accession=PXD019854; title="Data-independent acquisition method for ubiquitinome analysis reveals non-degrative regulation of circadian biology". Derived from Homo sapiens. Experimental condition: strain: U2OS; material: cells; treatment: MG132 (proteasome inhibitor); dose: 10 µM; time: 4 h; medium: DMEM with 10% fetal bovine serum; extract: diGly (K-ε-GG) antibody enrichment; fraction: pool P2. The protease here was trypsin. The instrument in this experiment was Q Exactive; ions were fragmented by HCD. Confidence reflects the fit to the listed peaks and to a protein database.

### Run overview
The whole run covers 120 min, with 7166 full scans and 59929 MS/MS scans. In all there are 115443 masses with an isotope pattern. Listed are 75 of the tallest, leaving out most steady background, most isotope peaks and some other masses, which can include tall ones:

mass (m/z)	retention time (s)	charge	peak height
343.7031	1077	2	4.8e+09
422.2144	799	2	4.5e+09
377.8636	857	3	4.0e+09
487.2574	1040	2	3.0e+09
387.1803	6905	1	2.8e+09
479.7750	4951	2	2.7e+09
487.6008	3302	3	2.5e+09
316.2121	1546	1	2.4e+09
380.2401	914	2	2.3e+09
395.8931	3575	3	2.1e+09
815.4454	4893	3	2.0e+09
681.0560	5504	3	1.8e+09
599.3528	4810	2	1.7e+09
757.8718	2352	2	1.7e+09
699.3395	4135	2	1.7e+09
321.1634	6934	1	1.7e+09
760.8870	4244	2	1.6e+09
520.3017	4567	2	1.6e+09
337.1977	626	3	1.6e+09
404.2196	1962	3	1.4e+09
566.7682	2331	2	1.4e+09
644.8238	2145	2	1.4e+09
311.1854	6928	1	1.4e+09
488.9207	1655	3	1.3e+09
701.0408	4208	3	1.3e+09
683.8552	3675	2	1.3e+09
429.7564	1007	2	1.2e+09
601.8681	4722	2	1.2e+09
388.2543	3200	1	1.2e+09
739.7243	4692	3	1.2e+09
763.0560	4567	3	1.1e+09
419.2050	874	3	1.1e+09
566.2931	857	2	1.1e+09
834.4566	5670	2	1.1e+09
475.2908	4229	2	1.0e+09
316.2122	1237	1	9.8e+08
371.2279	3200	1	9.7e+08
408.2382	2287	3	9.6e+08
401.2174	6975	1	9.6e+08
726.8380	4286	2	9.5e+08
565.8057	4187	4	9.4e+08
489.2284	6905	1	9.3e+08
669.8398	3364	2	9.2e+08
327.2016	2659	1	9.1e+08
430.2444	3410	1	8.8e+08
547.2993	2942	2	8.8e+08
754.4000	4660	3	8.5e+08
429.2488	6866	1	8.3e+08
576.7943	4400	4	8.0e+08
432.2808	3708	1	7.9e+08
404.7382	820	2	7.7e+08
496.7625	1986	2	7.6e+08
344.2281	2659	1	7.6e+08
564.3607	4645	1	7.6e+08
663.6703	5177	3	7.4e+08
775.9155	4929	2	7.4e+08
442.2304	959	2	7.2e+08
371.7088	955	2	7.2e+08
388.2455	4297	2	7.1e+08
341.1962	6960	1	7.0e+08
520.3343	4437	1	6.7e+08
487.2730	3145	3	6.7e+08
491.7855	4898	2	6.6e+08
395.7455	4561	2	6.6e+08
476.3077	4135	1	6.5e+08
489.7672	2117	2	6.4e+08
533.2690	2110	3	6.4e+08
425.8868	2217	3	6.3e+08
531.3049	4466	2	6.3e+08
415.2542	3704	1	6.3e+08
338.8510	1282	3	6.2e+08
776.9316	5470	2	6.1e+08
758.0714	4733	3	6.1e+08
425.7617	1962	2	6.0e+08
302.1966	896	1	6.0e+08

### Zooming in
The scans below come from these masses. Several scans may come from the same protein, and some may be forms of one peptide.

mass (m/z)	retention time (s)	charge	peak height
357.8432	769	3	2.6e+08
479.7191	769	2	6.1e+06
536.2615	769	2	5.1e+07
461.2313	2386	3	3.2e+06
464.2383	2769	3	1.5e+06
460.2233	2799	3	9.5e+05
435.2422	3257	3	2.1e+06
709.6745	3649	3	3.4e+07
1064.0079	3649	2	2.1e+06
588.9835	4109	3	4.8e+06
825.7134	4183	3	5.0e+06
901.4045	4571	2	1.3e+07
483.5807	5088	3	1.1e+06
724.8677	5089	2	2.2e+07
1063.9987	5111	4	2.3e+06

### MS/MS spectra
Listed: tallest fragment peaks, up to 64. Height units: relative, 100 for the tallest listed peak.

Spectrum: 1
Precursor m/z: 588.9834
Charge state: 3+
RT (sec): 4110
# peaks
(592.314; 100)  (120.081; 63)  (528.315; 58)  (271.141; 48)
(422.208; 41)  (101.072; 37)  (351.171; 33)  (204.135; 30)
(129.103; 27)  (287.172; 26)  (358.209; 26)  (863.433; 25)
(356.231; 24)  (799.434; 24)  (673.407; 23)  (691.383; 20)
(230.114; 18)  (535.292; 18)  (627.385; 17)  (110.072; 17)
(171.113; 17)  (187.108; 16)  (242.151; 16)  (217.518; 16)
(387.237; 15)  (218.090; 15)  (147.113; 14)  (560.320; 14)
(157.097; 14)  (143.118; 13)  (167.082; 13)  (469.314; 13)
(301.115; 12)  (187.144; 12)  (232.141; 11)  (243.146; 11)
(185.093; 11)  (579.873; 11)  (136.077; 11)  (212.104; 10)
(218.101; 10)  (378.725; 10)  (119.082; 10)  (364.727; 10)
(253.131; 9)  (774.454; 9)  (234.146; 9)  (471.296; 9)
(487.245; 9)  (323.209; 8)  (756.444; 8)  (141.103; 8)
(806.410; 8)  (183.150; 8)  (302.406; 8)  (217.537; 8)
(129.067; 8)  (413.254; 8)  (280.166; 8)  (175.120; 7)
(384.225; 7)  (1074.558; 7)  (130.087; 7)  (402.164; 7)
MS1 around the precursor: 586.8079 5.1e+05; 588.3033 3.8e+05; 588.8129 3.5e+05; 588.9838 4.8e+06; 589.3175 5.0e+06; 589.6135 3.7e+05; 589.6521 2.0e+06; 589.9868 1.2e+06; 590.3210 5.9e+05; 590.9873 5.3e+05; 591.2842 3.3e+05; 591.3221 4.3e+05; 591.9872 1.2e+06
Annotated peaks: 101.072 imm Q; 120.081 imm F; 129.103 y1-H2O; 130.087 y1-NH3; 143.118 internal LG-CO; 147.113 y1; 157.097 internal VG; 171.113 internal LG; 187.108 y2-NH3; 204.135 y2; 212.104 internal TQ-H2O; 230.114 internal TQ; 242.151 internal GLA; 287.172 y3-CH4SO; 301.115 internal QGD; 351.171 y3; 356.231 b2; 358.209 y4-CH4SO; 378.725 b6-H2O 2+; 402.164 internal TQGD; 413.254 internal K[GG]LG; 422.208 y4; 469.314 b3; 471.296 y5-CH4SO; 487.245 y10-H2O 2+; 528.315 y6-CH4SO; 535.292 y5; 560.320 internal K[GG]LGF; 592.314 y6; 627.385 y7-CH4SO; 673.407 b5; 691.383 y7; 756.444 b6-H2O; 774.454 b6; 799.434 y9-CH4SO; 806.410 y8; 863.433 y9; 1074.558 b9
Candidate sequences:
1. IK[GG]LGFTQGDVGLAM[Oxidation]GK (confidence 0.99)
Protein: POU domain, class 2, transcription factor 1 (POU2F1, P14859) (or a close relative)

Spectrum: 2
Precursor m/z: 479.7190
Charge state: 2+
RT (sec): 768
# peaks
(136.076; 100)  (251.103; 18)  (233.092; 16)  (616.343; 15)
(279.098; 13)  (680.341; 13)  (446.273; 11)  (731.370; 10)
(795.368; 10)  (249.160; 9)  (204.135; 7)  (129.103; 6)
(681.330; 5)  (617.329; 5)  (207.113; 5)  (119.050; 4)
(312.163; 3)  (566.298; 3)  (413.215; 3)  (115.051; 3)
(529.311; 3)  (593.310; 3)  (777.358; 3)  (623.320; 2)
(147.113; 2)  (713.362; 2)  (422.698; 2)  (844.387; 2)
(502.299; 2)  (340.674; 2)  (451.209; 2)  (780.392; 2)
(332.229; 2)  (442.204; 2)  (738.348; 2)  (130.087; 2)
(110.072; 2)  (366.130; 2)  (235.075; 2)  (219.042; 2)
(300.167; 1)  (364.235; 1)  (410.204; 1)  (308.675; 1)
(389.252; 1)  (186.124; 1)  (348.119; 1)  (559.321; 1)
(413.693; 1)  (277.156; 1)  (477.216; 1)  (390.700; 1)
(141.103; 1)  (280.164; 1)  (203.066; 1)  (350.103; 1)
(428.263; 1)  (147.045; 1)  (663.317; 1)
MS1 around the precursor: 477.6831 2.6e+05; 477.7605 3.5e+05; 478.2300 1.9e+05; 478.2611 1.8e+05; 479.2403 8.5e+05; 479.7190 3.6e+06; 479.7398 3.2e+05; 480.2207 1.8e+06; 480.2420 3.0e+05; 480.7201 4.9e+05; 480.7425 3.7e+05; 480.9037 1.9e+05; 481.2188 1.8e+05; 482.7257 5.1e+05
Annotated peaks: 129.103 y1-H2O; 130.087 y1-NH3; 136.076 imm Y; 147.113 y1; 186.124 y2-H2O; 203.066 internal DS; 204.135 y2; 235.075 internal SM[Oxidation]; 251.103 a2; 279.098 b2; 300.167 internal K[GG]G; 308.675 y5-CH4SO 2+; 340.674 y5 2+; 348.119 b3-H2O; 350.103 internal DSM[Oxidation]; 366.130 b3; 428.263 y3-H2O; 446.273 y3; 477.216 internal SM[Oxidation]K[GG]; 529.311 y4-CH4SO; 593.310 y4; 616.343 y5-CH4SO; 663.317 y5-NH3; 680.341 y5; 731.370 y6-CH4SO; 777.358 y6-H2O; 795.368 y6
Candidate sequences:
1. YDSM[Oxidation]K[GG]GK (confidence 0.99)
Protein: Annexin A2 (ANXA2, P07355) (or a close relative)

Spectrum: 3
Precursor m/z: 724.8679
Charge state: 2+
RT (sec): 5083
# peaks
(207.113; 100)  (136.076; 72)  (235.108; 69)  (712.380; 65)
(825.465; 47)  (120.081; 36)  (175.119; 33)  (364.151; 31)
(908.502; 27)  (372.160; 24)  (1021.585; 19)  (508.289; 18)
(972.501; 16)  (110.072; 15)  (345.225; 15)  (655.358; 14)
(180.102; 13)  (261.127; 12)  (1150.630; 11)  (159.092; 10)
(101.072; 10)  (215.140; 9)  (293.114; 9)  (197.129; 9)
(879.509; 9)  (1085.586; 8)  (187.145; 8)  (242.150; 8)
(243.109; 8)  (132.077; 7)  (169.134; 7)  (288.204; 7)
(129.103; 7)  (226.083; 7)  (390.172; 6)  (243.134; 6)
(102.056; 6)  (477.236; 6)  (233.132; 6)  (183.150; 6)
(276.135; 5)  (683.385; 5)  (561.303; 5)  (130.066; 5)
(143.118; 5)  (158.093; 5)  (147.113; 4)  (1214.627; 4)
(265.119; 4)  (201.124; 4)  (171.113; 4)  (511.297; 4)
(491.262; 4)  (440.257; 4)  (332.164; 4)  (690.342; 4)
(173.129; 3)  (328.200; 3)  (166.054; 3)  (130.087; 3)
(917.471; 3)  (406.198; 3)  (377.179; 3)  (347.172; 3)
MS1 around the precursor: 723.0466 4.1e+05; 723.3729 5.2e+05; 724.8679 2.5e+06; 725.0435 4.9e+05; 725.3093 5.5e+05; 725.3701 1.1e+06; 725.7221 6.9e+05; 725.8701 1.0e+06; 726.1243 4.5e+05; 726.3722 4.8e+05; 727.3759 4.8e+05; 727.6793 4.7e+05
Annotated peaks: 102.056 imm E; 120.081 imm F; 136.076 imm Y; 143.118 internal LG-CO; 158.093 y1-NH3; 171.113 internal LG; 175.119 y1; 207.113 a2; 215.140 internal EL-CO; 233.132 internal LM[Oxidation]-CO; 235.108 b2; 243.134 internal EL; 261.127 internal LM[Oxidation]; 265.119 internal YE-CO; 288.204 y2; 293.114 internal YE; 328.200 y3-NH3; 345.225 y3; 364.151 b3; 372.160 internal ELM[Oxidation]-H2O; 390.172 internal ELM[Oxidation]; 406.198 internal YEL; 477.236 b4; 491.262 y4-NH3; 508.289 y4; 655.358 y5; 712.380 y6; 825.465 y7; 908.502 y8-CH4SO; 972.501 y8; 1021.585 y9-CH4SO; 1085.586 y9; 1150.630 y10-CH4SO; 1214.627 y10
Candidate sequences:
1. AYELM[Oxidation]LGFYGIR (confidence 0.99)
Protein: Opioid growth factor receptor (OGFR, Q9NZT2)

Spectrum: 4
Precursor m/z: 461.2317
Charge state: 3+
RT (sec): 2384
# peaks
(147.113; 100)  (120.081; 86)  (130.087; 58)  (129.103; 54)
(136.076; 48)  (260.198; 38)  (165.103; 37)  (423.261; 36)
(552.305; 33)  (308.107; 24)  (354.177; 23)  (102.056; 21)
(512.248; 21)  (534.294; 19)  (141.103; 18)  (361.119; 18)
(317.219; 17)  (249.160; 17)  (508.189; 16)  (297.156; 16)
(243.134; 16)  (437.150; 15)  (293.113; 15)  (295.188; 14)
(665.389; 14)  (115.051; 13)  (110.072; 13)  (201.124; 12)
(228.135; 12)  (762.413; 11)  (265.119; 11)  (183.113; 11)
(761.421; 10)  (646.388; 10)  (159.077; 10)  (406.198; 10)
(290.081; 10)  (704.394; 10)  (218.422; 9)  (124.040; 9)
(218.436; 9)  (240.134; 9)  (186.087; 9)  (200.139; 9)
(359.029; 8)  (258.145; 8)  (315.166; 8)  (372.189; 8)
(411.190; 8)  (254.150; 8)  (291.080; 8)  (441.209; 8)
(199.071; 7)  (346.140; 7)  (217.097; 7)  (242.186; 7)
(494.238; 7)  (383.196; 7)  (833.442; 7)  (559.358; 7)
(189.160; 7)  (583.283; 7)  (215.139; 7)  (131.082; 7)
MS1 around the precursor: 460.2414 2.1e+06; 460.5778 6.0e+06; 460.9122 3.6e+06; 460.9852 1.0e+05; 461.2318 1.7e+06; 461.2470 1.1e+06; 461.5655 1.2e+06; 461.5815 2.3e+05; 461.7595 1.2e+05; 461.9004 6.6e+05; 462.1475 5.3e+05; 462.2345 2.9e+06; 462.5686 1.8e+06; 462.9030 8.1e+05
Annotated peaks: 102.056 imm E; 120.081 imm F; 129.103 y1-H2O; 130.087 y1-NH3; 147.113 y1; 242.186 y2-H2O; 260.198 y2; 308.107 b2; 317.219 y3; 361.119 internal C[Carbamidomethyl]EA; 437.150 b3; 508.189 b4; 559.358 y4; 646.388 y5; 761.421 y6
Candidate sequences:
1. FC[Carbamidomethyl]EALDSK[GG]GIK (confidence 0.99)
Protein: Adhesion G protein-coupled receptor L2 (ADGRL2, O95490)

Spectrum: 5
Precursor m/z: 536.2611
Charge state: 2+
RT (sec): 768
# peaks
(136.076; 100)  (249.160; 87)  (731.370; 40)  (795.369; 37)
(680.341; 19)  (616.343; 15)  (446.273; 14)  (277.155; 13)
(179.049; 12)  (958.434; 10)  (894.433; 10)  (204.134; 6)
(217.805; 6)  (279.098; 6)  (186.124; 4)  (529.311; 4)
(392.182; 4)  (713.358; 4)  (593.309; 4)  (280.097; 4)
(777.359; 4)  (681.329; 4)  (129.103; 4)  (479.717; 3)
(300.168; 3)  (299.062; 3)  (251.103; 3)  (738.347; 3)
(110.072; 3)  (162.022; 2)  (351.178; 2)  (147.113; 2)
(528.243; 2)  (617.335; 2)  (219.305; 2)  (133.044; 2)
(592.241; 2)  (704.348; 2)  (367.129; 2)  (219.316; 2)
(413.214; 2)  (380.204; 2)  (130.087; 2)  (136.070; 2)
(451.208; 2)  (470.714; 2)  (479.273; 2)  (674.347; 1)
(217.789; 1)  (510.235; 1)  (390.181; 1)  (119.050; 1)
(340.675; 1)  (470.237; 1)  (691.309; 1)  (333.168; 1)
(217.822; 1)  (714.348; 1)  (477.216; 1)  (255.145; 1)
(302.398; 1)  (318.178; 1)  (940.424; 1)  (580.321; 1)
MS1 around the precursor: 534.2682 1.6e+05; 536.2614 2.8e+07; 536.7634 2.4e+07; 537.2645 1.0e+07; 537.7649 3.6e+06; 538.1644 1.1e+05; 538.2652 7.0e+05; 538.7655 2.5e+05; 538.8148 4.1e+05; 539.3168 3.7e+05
Against scan 2, this peptide measures about 113.08 Da heavier. The two peak together, so the shorter may have broken off the longer in the ion source. Shared peaks include scan 2's y1, y2, y3, y4, y5, y5 2+ and y6. Moved by the same mass: that scan's b2 to 392.182 (b3 here).
Annotated peaks: 129.103 y1-H2O; 130.087 y1-NH3; 136.076 imm Y; 147.113 y1; 186.124 y2-H2O; 204.134 y2; 249.160 a2; 251.103 internal YD-CO; 277.155 b2; 279.098 internal YD; 300.168 internal K[GG]G; 340.675 y5 2+; 390.181 internal M[Oxidation]K[GG]; 392.182 b3; 446.273 y3; 470.714 y7-H2O 2+; 477.216 internal SM[Oxidation]K[GG]; 479.717 y7 2+; 529.311 y4-CH4SO; 592.241 internal DSM[Oxidation]K[GG]; 593.309 y4; 616.343 y5-CH4SO; 680.341 y5; 731.370 y6-CH4SO; 777.359 y6-H2O; 795.369 y6; 894.433 y7-CH4SO; 940.424 y7-H2O; 958.434 y7
Candidate sequences:
1. LYDSM[Oxidation]K[GG]GK (confidence 0.99)
Protein: Annexin A2 (ANXA2, P07355) (or a close relative)

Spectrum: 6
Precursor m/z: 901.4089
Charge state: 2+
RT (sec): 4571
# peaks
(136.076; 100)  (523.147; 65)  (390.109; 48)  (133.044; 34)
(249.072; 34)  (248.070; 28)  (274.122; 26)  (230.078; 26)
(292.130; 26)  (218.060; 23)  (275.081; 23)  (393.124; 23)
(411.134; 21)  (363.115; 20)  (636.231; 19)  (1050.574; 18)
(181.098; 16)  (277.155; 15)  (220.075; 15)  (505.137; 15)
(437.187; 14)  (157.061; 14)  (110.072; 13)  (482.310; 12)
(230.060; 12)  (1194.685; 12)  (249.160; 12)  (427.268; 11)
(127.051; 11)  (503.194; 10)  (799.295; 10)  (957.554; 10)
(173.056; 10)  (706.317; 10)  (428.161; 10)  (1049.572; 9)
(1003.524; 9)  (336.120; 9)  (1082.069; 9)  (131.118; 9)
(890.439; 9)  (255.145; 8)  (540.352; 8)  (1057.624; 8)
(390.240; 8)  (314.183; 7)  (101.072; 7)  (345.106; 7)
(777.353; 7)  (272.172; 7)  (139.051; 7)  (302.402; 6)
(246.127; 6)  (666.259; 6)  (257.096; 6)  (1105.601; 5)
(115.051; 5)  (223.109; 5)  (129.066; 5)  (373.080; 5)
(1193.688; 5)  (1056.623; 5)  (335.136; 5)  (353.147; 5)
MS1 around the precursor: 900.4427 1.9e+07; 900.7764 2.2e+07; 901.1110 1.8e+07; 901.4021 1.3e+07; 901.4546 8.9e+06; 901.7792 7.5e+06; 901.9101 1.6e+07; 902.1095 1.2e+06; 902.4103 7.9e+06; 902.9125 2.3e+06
Annotated peaks: 101.072 imm Q; 133.044 imm C(cam); 136.076 imm Y; 173.056 b2; 230.078 internal GGD; 249.072 y2; 275.081 internal C[Carbamidomethyl]GG; 336.120 b3; 345.106 y4-H2O; 363.115 y4; 390.109 internal C[Carbamidomethyl]GGD; 390.240 internal LLY; 427.268 internal K[GG]AL; 437.187 internal YLC[Carbamidomethyl]; 505.137 y5-H2O; 523.147 y5; 540.352 internal K[GG]ALL; 636.231 y6; 706.317 b5; 777.353 b6; 799.295 y7; 890.439 b7; 1003.524 b8
Candidate sequences:
1. GDYQK[GG]ALLYLC[Carbamidomethyl]GGDD (confidence 0.99)
Protein: Annexin A2 (ANXA2, P07355) (or a close relative)
Apparently also in the isolation window: C[Carbamidomethyl]SYQPTM[Oxidation]EGVHTVHVTFAGVPIPR (3+, m/z 900.44): 248.070 b2; 272.172 y2; 411.134 b3; 482.310 y4; 957.554 y9; 1056.623 y10; 1193.688 y11

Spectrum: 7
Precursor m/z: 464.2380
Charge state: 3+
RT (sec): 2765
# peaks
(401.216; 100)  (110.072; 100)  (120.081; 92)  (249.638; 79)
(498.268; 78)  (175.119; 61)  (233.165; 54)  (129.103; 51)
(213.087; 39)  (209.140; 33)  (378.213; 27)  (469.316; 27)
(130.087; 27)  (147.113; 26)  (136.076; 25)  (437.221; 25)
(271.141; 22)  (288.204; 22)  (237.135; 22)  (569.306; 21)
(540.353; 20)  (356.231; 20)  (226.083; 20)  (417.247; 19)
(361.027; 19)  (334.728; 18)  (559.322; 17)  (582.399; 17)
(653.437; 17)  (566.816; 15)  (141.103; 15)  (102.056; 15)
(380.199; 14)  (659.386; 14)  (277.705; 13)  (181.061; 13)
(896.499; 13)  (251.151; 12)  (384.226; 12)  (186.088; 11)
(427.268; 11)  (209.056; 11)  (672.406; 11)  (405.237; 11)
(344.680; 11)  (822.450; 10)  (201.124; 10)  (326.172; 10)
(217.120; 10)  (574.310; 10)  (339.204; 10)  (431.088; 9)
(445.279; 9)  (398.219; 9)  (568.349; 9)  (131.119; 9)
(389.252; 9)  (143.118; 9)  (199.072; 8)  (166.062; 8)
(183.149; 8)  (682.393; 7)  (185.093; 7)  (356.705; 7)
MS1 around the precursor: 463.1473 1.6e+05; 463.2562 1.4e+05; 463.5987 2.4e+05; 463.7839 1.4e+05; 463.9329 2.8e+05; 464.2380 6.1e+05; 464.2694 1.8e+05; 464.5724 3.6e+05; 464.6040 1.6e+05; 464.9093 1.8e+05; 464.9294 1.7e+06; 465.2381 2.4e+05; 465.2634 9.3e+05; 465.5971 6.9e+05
Annotated peaks: 102.056 a1; 136.076 imm Y; 175.119 y1; 226.083 b2-H2O; 288.204 y2; 417.247 y3; 574.310 y8 2+; 659.386 y4; 822.450 y5
Candidate sequences:
1. ENPDIYK[GG]ELR (confidence 0.90)
Protein: WW domain-binding protein 11 (WBP11, Q9Y2W2)
Apparently also in the isolation window: FIHVSHLNANIK (3+, m/z 464.93): 147.113 y1; 398.219 b3; 445.279 y4; 559.322 y5; 672.406 y6; 896.499 y8

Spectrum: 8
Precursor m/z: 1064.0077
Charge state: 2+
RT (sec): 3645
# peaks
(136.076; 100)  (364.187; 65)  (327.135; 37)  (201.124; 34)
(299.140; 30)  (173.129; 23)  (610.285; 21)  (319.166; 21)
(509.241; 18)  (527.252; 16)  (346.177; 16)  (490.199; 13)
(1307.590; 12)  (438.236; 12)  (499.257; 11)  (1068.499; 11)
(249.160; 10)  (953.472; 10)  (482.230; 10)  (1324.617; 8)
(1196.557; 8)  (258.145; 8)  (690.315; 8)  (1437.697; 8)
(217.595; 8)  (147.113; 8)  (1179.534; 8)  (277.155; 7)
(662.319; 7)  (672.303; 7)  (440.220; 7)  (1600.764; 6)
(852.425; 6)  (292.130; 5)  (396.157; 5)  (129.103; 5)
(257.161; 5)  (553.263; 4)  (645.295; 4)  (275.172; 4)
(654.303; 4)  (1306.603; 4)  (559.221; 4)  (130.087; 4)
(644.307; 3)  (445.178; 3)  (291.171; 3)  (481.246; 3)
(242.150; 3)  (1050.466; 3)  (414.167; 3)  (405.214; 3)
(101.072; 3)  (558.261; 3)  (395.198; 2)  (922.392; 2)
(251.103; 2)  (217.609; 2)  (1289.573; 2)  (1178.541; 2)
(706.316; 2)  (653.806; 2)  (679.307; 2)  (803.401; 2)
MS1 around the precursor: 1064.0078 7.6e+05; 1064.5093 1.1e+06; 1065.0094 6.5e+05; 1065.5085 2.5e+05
Annotated peaks: 101.072 imm Q; 129.103 y1-H2O; 130.087 y1-NH3; 136.076 imm Y; 147.113 y1; 173.129 a2; 201.124 b2; 242.150 internal IQ; 249.160 internal LY-CO; 257.161 y2-H2O; 258.145 y2-NH3; 275.172 y2; 277.155 internal LY; 292.130 internal YQ; 299.140 internal YY-CO; 327.135 internal YY; 346.177 b3-H2O; 364.187 b3; 405.214 internal YIQ; 438.236 y3; 440.220 internal LYY; 490.199 internal YYY; 499.257 a4; 509.241 b4-H2O; 527.252 b4; 553.263 y4; 610.285 y5; 653.806 y10-H2O 2+; 654.303 y10-NH3 2+; 662.319 a5; 672.303 b5-H2O; 690.315 b5; 803.401 b6; 852.425 y6; 953.472 y7; 1068.499 y8; 1178.541 y9-H2O; 1179.534 y9-NH3; 1196.557 y9; 1306.603 y10-H2O; 1307.590 y10-NH3; 1324.617 y10; 1437.697 y11; 1600.764 y12
Candidate sequences:
1. SLYYYIQQDTK[GG]GDYQK (confidence 0.99)
Protein: Annexin A2 (ANXA2, P07355) (or a close relative)

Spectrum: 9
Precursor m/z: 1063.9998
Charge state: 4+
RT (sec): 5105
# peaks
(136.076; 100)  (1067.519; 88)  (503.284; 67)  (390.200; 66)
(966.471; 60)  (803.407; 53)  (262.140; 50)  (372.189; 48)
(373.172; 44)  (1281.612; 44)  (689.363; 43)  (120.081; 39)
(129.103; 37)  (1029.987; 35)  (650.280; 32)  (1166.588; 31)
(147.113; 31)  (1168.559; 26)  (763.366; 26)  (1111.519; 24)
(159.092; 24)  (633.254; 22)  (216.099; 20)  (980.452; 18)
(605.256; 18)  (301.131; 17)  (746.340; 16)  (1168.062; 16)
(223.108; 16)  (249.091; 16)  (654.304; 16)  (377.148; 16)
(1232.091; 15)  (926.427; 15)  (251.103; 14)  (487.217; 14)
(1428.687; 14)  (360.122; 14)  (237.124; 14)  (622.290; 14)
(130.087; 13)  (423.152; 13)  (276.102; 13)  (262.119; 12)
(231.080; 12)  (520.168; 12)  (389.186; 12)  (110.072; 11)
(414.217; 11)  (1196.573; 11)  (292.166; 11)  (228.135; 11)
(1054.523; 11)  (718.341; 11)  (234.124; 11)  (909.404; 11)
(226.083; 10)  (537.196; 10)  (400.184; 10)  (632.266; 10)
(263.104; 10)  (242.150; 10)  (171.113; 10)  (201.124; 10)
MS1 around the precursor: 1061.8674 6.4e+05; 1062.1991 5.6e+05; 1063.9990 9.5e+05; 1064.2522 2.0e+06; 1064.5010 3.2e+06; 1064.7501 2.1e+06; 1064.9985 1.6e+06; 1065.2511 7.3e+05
Annotated peaks: 110.072 imm H; 120.081 imm F; 129.103 y1-H2O; 130.087 y1-NH3; 136.076 imm Y; 147.113 y1; 159.092 imm W; 171.113 internal LG; 201.124 internal VT; 216.099 internal TN; 223.108 a2; 228.135 internal NI; 231.080 internal M[Oxidation]T-H2O; 234.124 internal NF-CO; 242.150 internal IQ; 249.091 internal M[Oxidation]T; 251.103 b2; 262.119 internal NF; 262.140 y2; 263.104 internal FD; 276.102 internal GAM[Oxidation]; 292.166 internal YK; 301.131 internal NW; 360.122 internal PDM[Oxidation]; 372.189 y3-H2O; 373.172 y3-NH3; 377.148 internal NFD; 389.186 internal LGAM[Oxidation]; 390.200 y3; 400.184 internal GDNI; 414.217 internal NWI; 423.152 b4; 503.284 y4; 520.168 b5-NH3; 537.196 b5; 622.290 a6; 632.266 b6-H2O; 633.254 b6-NH3; 650.280 b6; 689.363 y5; 746.340 b7-NH3; 763.366 b7; 803.407 y6; 909.404 b8-NH3; 926.427 b8; 966.471 y7; 980.452 b18 2+; 1029.987 b19 2+; 1054.523 b9; 1067.519 y8; 1111.519 b20 2+; 1166.588 y9; 1168.062 b21 2+; 1168.559 b21 2+ iso1; 1196.573 b22 2+; 1232.091 b23 2+; 1281.612 y10; 1428.687 y11
Candidate sequences:
1. YSGDNIIYKPPGHSAPDM[Oxidation]VYLGAM[Oxidation]TNFDVTYNWIQDK (confidence 0.98)
Protein: Endoplasmic reticulum resident protein 44 (ERP44, Q9BS26)

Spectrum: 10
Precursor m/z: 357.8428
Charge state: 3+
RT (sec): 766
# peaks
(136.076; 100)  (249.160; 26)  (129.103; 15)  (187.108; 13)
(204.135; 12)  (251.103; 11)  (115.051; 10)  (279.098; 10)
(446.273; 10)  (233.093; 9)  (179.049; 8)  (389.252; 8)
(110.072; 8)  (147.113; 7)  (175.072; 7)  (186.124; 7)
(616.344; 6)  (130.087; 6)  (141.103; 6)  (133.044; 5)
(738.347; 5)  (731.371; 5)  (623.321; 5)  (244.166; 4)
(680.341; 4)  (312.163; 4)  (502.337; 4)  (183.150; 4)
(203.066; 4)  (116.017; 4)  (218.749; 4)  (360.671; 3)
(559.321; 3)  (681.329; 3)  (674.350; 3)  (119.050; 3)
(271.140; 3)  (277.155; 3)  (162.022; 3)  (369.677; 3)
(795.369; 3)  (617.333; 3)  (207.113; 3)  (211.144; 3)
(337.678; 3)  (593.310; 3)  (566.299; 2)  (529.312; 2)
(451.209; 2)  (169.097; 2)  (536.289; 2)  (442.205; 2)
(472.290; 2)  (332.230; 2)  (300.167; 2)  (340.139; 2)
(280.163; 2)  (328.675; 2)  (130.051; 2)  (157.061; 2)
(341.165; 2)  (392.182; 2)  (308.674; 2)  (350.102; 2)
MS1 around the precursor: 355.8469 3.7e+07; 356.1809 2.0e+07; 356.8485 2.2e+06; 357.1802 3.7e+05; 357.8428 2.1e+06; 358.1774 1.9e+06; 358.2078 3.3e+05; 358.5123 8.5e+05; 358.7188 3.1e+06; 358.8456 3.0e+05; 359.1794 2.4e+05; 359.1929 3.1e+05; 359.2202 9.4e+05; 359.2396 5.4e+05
Same neutral mass as scan 5, at another charge and at about the same time. Recurring here: scan 5's b2, b3, y1, y2, y3, y4, y5 and y6.
Annotated peaks: 129.103 y1-H2O; 130.087 y1-NH3; 136.076 imm Y; 147.113 y1; 175.072 internal DS-CO; 186.124 y2-H2O; 187.108 y2-NH3; 203.066 internal DS; 204.135 y2; 249.160 a2; 251.103 internal YD-CO; 277.155 b2; 279.098 internal YD; 300.167 internal K[GG]G; 350.102 internal DSM[Oxidation]; 392.182 b3; 446.273 y3; 529.312 y4-CH4SO; 593.310 y4; 616.344 y5-CH4SO; 680.341 y5; 731.371 y6-CH4SO; 795.369 y6
Candidate sequences:
1. LYDSM[Oxidation]K[GG]GK (confidence 0.99)
Protein: Annexin A2 (ANXA2, P07355) (or a close relative)

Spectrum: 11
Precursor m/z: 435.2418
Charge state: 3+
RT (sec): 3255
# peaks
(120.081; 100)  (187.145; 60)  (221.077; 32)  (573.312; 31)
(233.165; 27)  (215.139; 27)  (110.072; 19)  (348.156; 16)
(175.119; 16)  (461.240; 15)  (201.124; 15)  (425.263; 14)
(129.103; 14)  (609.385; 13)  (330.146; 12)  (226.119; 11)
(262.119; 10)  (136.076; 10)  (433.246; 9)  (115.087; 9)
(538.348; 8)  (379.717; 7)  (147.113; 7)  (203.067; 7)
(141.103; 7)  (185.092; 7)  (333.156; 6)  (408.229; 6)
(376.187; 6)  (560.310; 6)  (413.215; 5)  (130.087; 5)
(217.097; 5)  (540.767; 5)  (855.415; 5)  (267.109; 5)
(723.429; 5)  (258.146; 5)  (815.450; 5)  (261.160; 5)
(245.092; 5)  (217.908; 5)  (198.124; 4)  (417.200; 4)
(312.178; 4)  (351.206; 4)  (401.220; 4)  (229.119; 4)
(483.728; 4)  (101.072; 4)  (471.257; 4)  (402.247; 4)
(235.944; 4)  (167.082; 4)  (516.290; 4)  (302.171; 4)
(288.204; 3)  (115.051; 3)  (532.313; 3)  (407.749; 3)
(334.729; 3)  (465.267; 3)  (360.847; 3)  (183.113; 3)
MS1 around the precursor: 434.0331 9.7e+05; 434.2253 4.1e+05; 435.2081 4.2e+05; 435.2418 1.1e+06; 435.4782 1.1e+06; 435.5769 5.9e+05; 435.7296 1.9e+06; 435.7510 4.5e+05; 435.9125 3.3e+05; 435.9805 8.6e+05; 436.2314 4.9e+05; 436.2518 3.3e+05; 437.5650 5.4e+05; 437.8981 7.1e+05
Annotated peaks: 120.081 imm F; 175.119 y1; 233.165 a2; 261.160 b2; 288.204 y2; 376.187 b3; 402.247 y3; 408.229 y6 2+; 471.257 b4-H2O; 516.290 y4; 573.312 y5; 815.450 y6
Candidate sequences:
1. FLDLK[GG]GNNLR (confidence 0.99)
Protein: Leucine-rich repeat-containing protein 45 (LRRC45, Q96CN5)

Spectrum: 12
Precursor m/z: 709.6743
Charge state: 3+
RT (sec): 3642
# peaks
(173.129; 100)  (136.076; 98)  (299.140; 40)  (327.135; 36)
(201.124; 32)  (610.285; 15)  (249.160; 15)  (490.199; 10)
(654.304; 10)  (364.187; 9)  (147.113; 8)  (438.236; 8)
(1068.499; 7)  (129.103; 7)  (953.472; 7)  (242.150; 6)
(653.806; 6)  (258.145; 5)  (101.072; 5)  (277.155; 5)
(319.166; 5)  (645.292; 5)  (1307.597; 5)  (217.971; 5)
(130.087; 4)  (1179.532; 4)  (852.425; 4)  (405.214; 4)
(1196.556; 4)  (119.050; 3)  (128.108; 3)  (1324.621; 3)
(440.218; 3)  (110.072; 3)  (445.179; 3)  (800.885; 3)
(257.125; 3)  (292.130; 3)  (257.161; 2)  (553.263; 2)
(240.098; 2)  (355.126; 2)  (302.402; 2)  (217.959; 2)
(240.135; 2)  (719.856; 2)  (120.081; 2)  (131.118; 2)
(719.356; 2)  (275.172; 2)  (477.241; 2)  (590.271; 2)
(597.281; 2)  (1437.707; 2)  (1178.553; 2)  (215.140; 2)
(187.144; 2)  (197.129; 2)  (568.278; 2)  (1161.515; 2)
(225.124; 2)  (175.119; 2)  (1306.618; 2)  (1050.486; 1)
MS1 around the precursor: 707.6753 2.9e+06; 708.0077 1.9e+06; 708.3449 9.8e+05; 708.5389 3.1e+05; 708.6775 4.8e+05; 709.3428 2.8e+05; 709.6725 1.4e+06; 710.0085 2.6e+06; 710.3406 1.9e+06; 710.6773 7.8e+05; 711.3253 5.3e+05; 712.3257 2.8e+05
Same neutral mass as scan 8, in a different charge state and at about the same time. Recurring here: scan 8's y4, y5, y6, y7, y8, y9, y10 and y11.
Annotated peaks: 101.072 imm Q; 129.103 y1-H2O; 130.087 y1-NH3; 136.076 imm Y; 147.113 y1; 173.129 a2; 201.124 b2; 242.150 internal IQ; 249.160 internal LY-CO; 257.125 internal QQ; 257.161 y2-H2O; 258.145 y2-NH3; 275.172 y2; 277.155 internal LY; 292.130 internal YQ; 299.140 internal YY-CO; 327.135 internal YY; 364.187 b3; 405.214 internal YIQ; 438.236 y3; 440.218 internal LYY; 477.241 y7 2+; 490.199 internal YYY; 553.263 y4; 568.278 internal YYIQ; 590.271 y9-NH3 2+; 610.285 y5; 653.806 y10-H2O 2+; 654.304 y10-NH3 2+; 719.356 y11 2+; 719.856 y11 2+ iso1; 800.885 y12 2+; 852.425 y6; 953.472 y7; 1050.486 y8-H2O; 1068.499 y8; 1178.553 y9-H2O; 1179.532 y9-NH3; 1196.556 y9; 1306.618 y10-H2O; 1307.597 y10-NH3; 1324.621 y10; 1437.707 y11
Candidate sequences:
1. SLYYYIQQDTK[GG]GDYQK (confidence 0.99)
Protein: Annexin A2 (ANXA2, P07355) (or a close relative)

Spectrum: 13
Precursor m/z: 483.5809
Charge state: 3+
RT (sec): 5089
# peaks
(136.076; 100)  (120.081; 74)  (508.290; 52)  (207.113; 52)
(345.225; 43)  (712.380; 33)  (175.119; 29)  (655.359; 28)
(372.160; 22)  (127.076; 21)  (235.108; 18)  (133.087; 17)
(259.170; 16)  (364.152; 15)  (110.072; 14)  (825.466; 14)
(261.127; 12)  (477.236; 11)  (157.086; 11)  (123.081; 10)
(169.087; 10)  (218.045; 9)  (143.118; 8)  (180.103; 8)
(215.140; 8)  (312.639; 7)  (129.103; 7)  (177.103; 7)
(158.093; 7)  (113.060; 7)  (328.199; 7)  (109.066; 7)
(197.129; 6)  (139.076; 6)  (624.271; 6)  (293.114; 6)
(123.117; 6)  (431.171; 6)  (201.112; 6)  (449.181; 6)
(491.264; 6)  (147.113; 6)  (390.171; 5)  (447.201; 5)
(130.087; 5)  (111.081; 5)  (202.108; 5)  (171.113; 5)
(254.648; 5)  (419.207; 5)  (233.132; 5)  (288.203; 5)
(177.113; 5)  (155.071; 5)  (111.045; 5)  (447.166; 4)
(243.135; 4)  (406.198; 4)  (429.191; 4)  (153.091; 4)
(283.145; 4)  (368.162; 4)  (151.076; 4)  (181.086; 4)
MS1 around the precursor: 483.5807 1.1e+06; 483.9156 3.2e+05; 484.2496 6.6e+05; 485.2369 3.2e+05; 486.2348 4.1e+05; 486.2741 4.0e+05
Same neutral mass as scan 3, in a different charge state and at about the same time. Recurring here: that scan's b4, y1, y2, y3, y4, y5, y6 and y7.
Annotated peaks: 120.081 imm F; 136.076 imm Y; 143.118 internal LG-CO; 158.093 y1-NH3; 171.113 internal LG; 175.119 y1; 207.113 a2; 215.140 internal EL-CO; 233.132 internal LM[Oxidation]-CO; 235.108 b2; 243.135 internal EL; 254.648 y4 2+; 261.127 internal LM[Oxidation]; 288.203 y2; 293.114 internal YE; 328.199 y3-NH3; 345.225 y3; 364.152 b3; 368.162 internal GFY; 372.160 internal ELM[Oxidation]-H2O; 390.171 internal ELM[Oxidation]; 406.198 internal YEL; 477.236 b4; 491.264 y4-NH3; 508.290 y4; 624.271 b5; 655.359 y5; 712.380 y6; 825.466 y7
Candidate sequences:
1. AYELM[Oxidation]LGFYGIR (confidence 0.99)
Protein: Opioid growth factor receptor (OGFR, Q9NZT2)

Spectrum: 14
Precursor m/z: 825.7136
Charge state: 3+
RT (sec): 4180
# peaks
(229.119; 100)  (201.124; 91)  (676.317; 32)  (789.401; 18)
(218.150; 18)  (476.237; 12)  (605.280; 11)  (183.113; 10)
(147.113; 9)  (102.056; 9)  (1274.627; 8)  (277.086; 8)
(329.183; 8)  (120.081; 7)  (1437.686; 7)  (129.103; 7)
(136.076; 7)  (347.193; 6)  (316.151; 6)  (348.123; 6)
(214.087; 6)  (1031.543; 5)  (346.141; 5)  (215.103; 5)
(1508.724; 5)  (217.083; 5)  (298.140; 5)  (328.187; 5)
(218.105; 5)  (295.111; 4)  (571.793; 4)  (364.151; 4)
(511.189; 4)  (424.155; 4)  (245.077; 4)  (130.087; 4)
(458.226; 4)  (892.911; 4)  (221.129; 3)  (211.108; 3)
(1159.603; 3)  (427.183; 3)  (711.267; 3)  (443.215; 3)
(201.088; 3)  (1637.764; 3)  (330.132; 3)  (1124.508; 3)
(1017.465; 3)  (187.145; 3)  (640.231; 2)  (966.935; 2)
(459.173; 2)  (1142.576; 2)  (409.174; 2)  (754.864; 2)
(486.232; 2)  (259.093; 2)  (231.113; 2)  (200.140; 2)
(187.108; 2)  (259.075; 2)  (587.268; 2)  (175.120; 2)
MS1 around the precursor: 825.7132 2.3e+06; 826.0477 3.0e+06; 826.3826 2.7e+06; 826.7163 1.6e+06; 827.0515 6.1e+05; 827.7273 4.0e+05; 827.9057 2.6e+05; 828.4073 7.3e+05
Annotated peaks: 102.056 imm E; 120.081 imm F; 129.103 y1-H2O; 130.087 y1-NH3; 136.076 imm Y; 147.113 y1; 187.108 internal VD-CO; 200.140 y2-H2O; 201.088 internal EA; 201.124 a2; 211.108 b2-H2O; 215.103 internal VD; 217.083 internal DT; 218.150 y2; 229.119 b2; 259.075 internal M[Oxidation]E-H2O; 259.093 internal EE; 277.086 internal M[Oxidation]E; 295.111 internal FM[Oxidation]; 298.140 internal VDT-H2O; 316.151 internal VDT; 328.187 b3; 329.183 y3-H2O; 330.132 internal AEE; 346.141 internal DTF-H2O; 347.193 y3; 348.123 internal M[Oxidation]EA; 364.151 internal DTF; 424.155 internal FM[Oxidation]E; 443.215 b4; 458.226 y4-H2O; 459.173 internal AEEE; 476.237 y4; 486.232 internal DQK[GG]; 511.189 internal DTFM[Oxidation]; 571.793 y9-NH3 2+; 587.268 y5-H2O; 605.280 y5; 676.317 y6; 754.864 y12 2+; 789.401 y7; 892.911 y14 2+; 1031.543 y8; 1142.576 y9-NH3; 1159.603 y9; 1274.627 y10; 1437.686 y11; 1508.724 y12; 1637.764 y13
Candidate sequences:
1. VEVDTFM[Oxidation]EAYDQK[GG]IAEEEAK (confidence 0.99)
Protein: Ribosomal RNA-processing protein 7 homolog A (RRP7A, Q9Y3A4)

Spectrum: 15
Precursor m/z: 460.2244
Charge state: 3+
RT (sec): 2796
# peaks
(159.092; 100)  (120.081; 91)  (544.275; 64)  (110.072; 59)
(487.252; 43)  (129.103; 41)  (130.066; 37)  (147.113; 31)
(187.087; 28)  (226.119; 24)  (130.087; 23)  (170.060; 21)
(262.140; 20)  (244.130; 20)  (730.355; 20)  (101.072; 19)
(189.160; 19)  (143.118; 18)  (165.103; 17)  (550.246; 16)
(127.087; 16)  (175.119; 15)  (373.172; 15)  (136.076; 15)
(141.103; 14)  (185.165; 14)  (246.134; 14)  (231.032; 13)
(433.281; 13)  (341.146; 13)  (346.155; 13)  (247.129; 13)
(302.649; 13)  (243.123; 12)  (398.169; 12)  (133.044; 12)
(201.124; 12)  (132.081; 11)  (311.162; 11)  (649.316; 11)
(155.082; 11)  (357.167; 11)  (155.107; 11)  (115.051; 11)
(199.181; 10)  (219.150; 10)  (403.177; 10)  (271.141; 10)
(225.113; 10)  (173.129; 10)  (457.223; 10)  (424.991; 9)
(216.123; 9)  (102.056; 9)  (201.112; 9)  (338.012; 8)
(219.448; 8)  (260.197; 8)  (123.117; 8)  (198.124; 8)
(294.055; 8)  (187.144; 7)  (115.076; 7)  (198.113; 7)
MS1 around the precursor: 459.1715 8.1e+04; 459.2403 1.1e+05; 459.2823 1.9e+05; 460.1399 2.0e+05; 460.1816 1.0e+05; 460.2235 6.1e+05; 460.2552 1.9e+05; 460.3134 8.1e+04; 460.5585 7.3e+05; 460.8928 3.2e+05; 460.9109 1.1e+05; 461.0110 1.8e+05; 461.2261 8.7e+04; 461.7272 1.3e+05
Annotated peaks: 101.072 imm Q; 120.081 imm F; 127.087 internal GP-CO; 129.103 y1-H2O; 130.087 y1-NH3; 133.044 a1; 147.113 y1; 155.082 internal GP; 159.092 imm W; 198.124 internal PQ-CO; 226.119 internal PQ; 244.130 y4 2+; 262.140 y2; 341.146 internal PQD; 357.167 y6-NH3 2+; 373.172 y3-NH3; 398.169 internal GPQD; 403.177 b2; 487.252 y4; 544.275 y5; 550.246 b3; 649.316 b4; 730.355 y6
Candidate sequences:
1. C[Carbamidomethyl]K[GG]FVWGPQDK (confidence 0.99)
Protein: Opioid growth factor receptor (OGFR, Q9NZT2)

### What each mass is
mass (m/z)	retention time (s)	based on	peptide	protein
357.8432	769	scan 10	LYDSM[Oxidation]K[GG]GK	ANXA2 (or a close relative)
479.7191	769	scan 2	YDSM[Oxidation]K[GG]GK	ANXA2 (or a close relative)
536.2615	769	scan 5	LYDSM[Oxidation]K[GG]GK	ANXA2 (or a close relative)
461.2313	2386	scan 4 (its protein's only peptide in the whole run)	FC[Carbamidomethyl]EALDSK[GG]GIK	ADGRL2 (rests on one peptide)
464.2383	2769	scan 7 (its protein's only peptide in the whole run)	ENPDIYK[GG]ELR	WBP11 (rests on one peptide)
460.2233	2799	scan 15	C[Carbamidomethyl]K[GG]FVWGPQDK	OGFR
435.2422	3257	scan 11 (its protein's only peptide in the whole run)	FLDLK[GG]GNNLR	LRRC45 (rests on one peptide)
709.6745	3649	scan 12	SLYYYIQQDTK[GG]GDYQK	ANXA2 (or a close relative)
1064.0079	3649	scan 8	SLYYYIQQDTK[GG]GDYQK	ANXA2 (or a close relative)
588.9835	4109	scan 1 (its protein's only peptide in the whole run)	IK[GG]LGFTQGDVGLAM[Oxidation]GK	POU2F1 (or a close relative) (rests on one peptide)
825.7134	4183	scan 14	VEVDTFM[Oxidation]EAYDQK[GG]IAEEEAK	RRP7A
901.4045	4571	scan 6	GDYQK[GG]ALLYLC[Carbamidomethyl]GGDD	ANXA2 (or a close relative)
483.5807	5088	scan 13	AYELM[Oxidation]LGFYGIR	OGFR
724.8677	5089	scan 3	AYELM[Oxidation]LGFYGIR	OGFR
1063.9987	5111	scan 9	YSGDNIIYKPPGHSAPDM[Oxidation]VYLGAM[Oxidation]TNFDVTYNWIQDK	ERP44

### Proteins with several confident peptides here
- Scans 2, 5, 6, 8, 10 and 12: 4 peptides of Annexin A2 (ANXA2, P07355). These scans cover residues 274-281 and 314-339 of its 339 residues. Each could also come from a close relative.
- Scans 3, 13 and 15: 2 peptides of Opioid growth factor receptor (OGFR, Q9NZT2). These scans cover residues 170-181 and 282-291 of its 677 residues.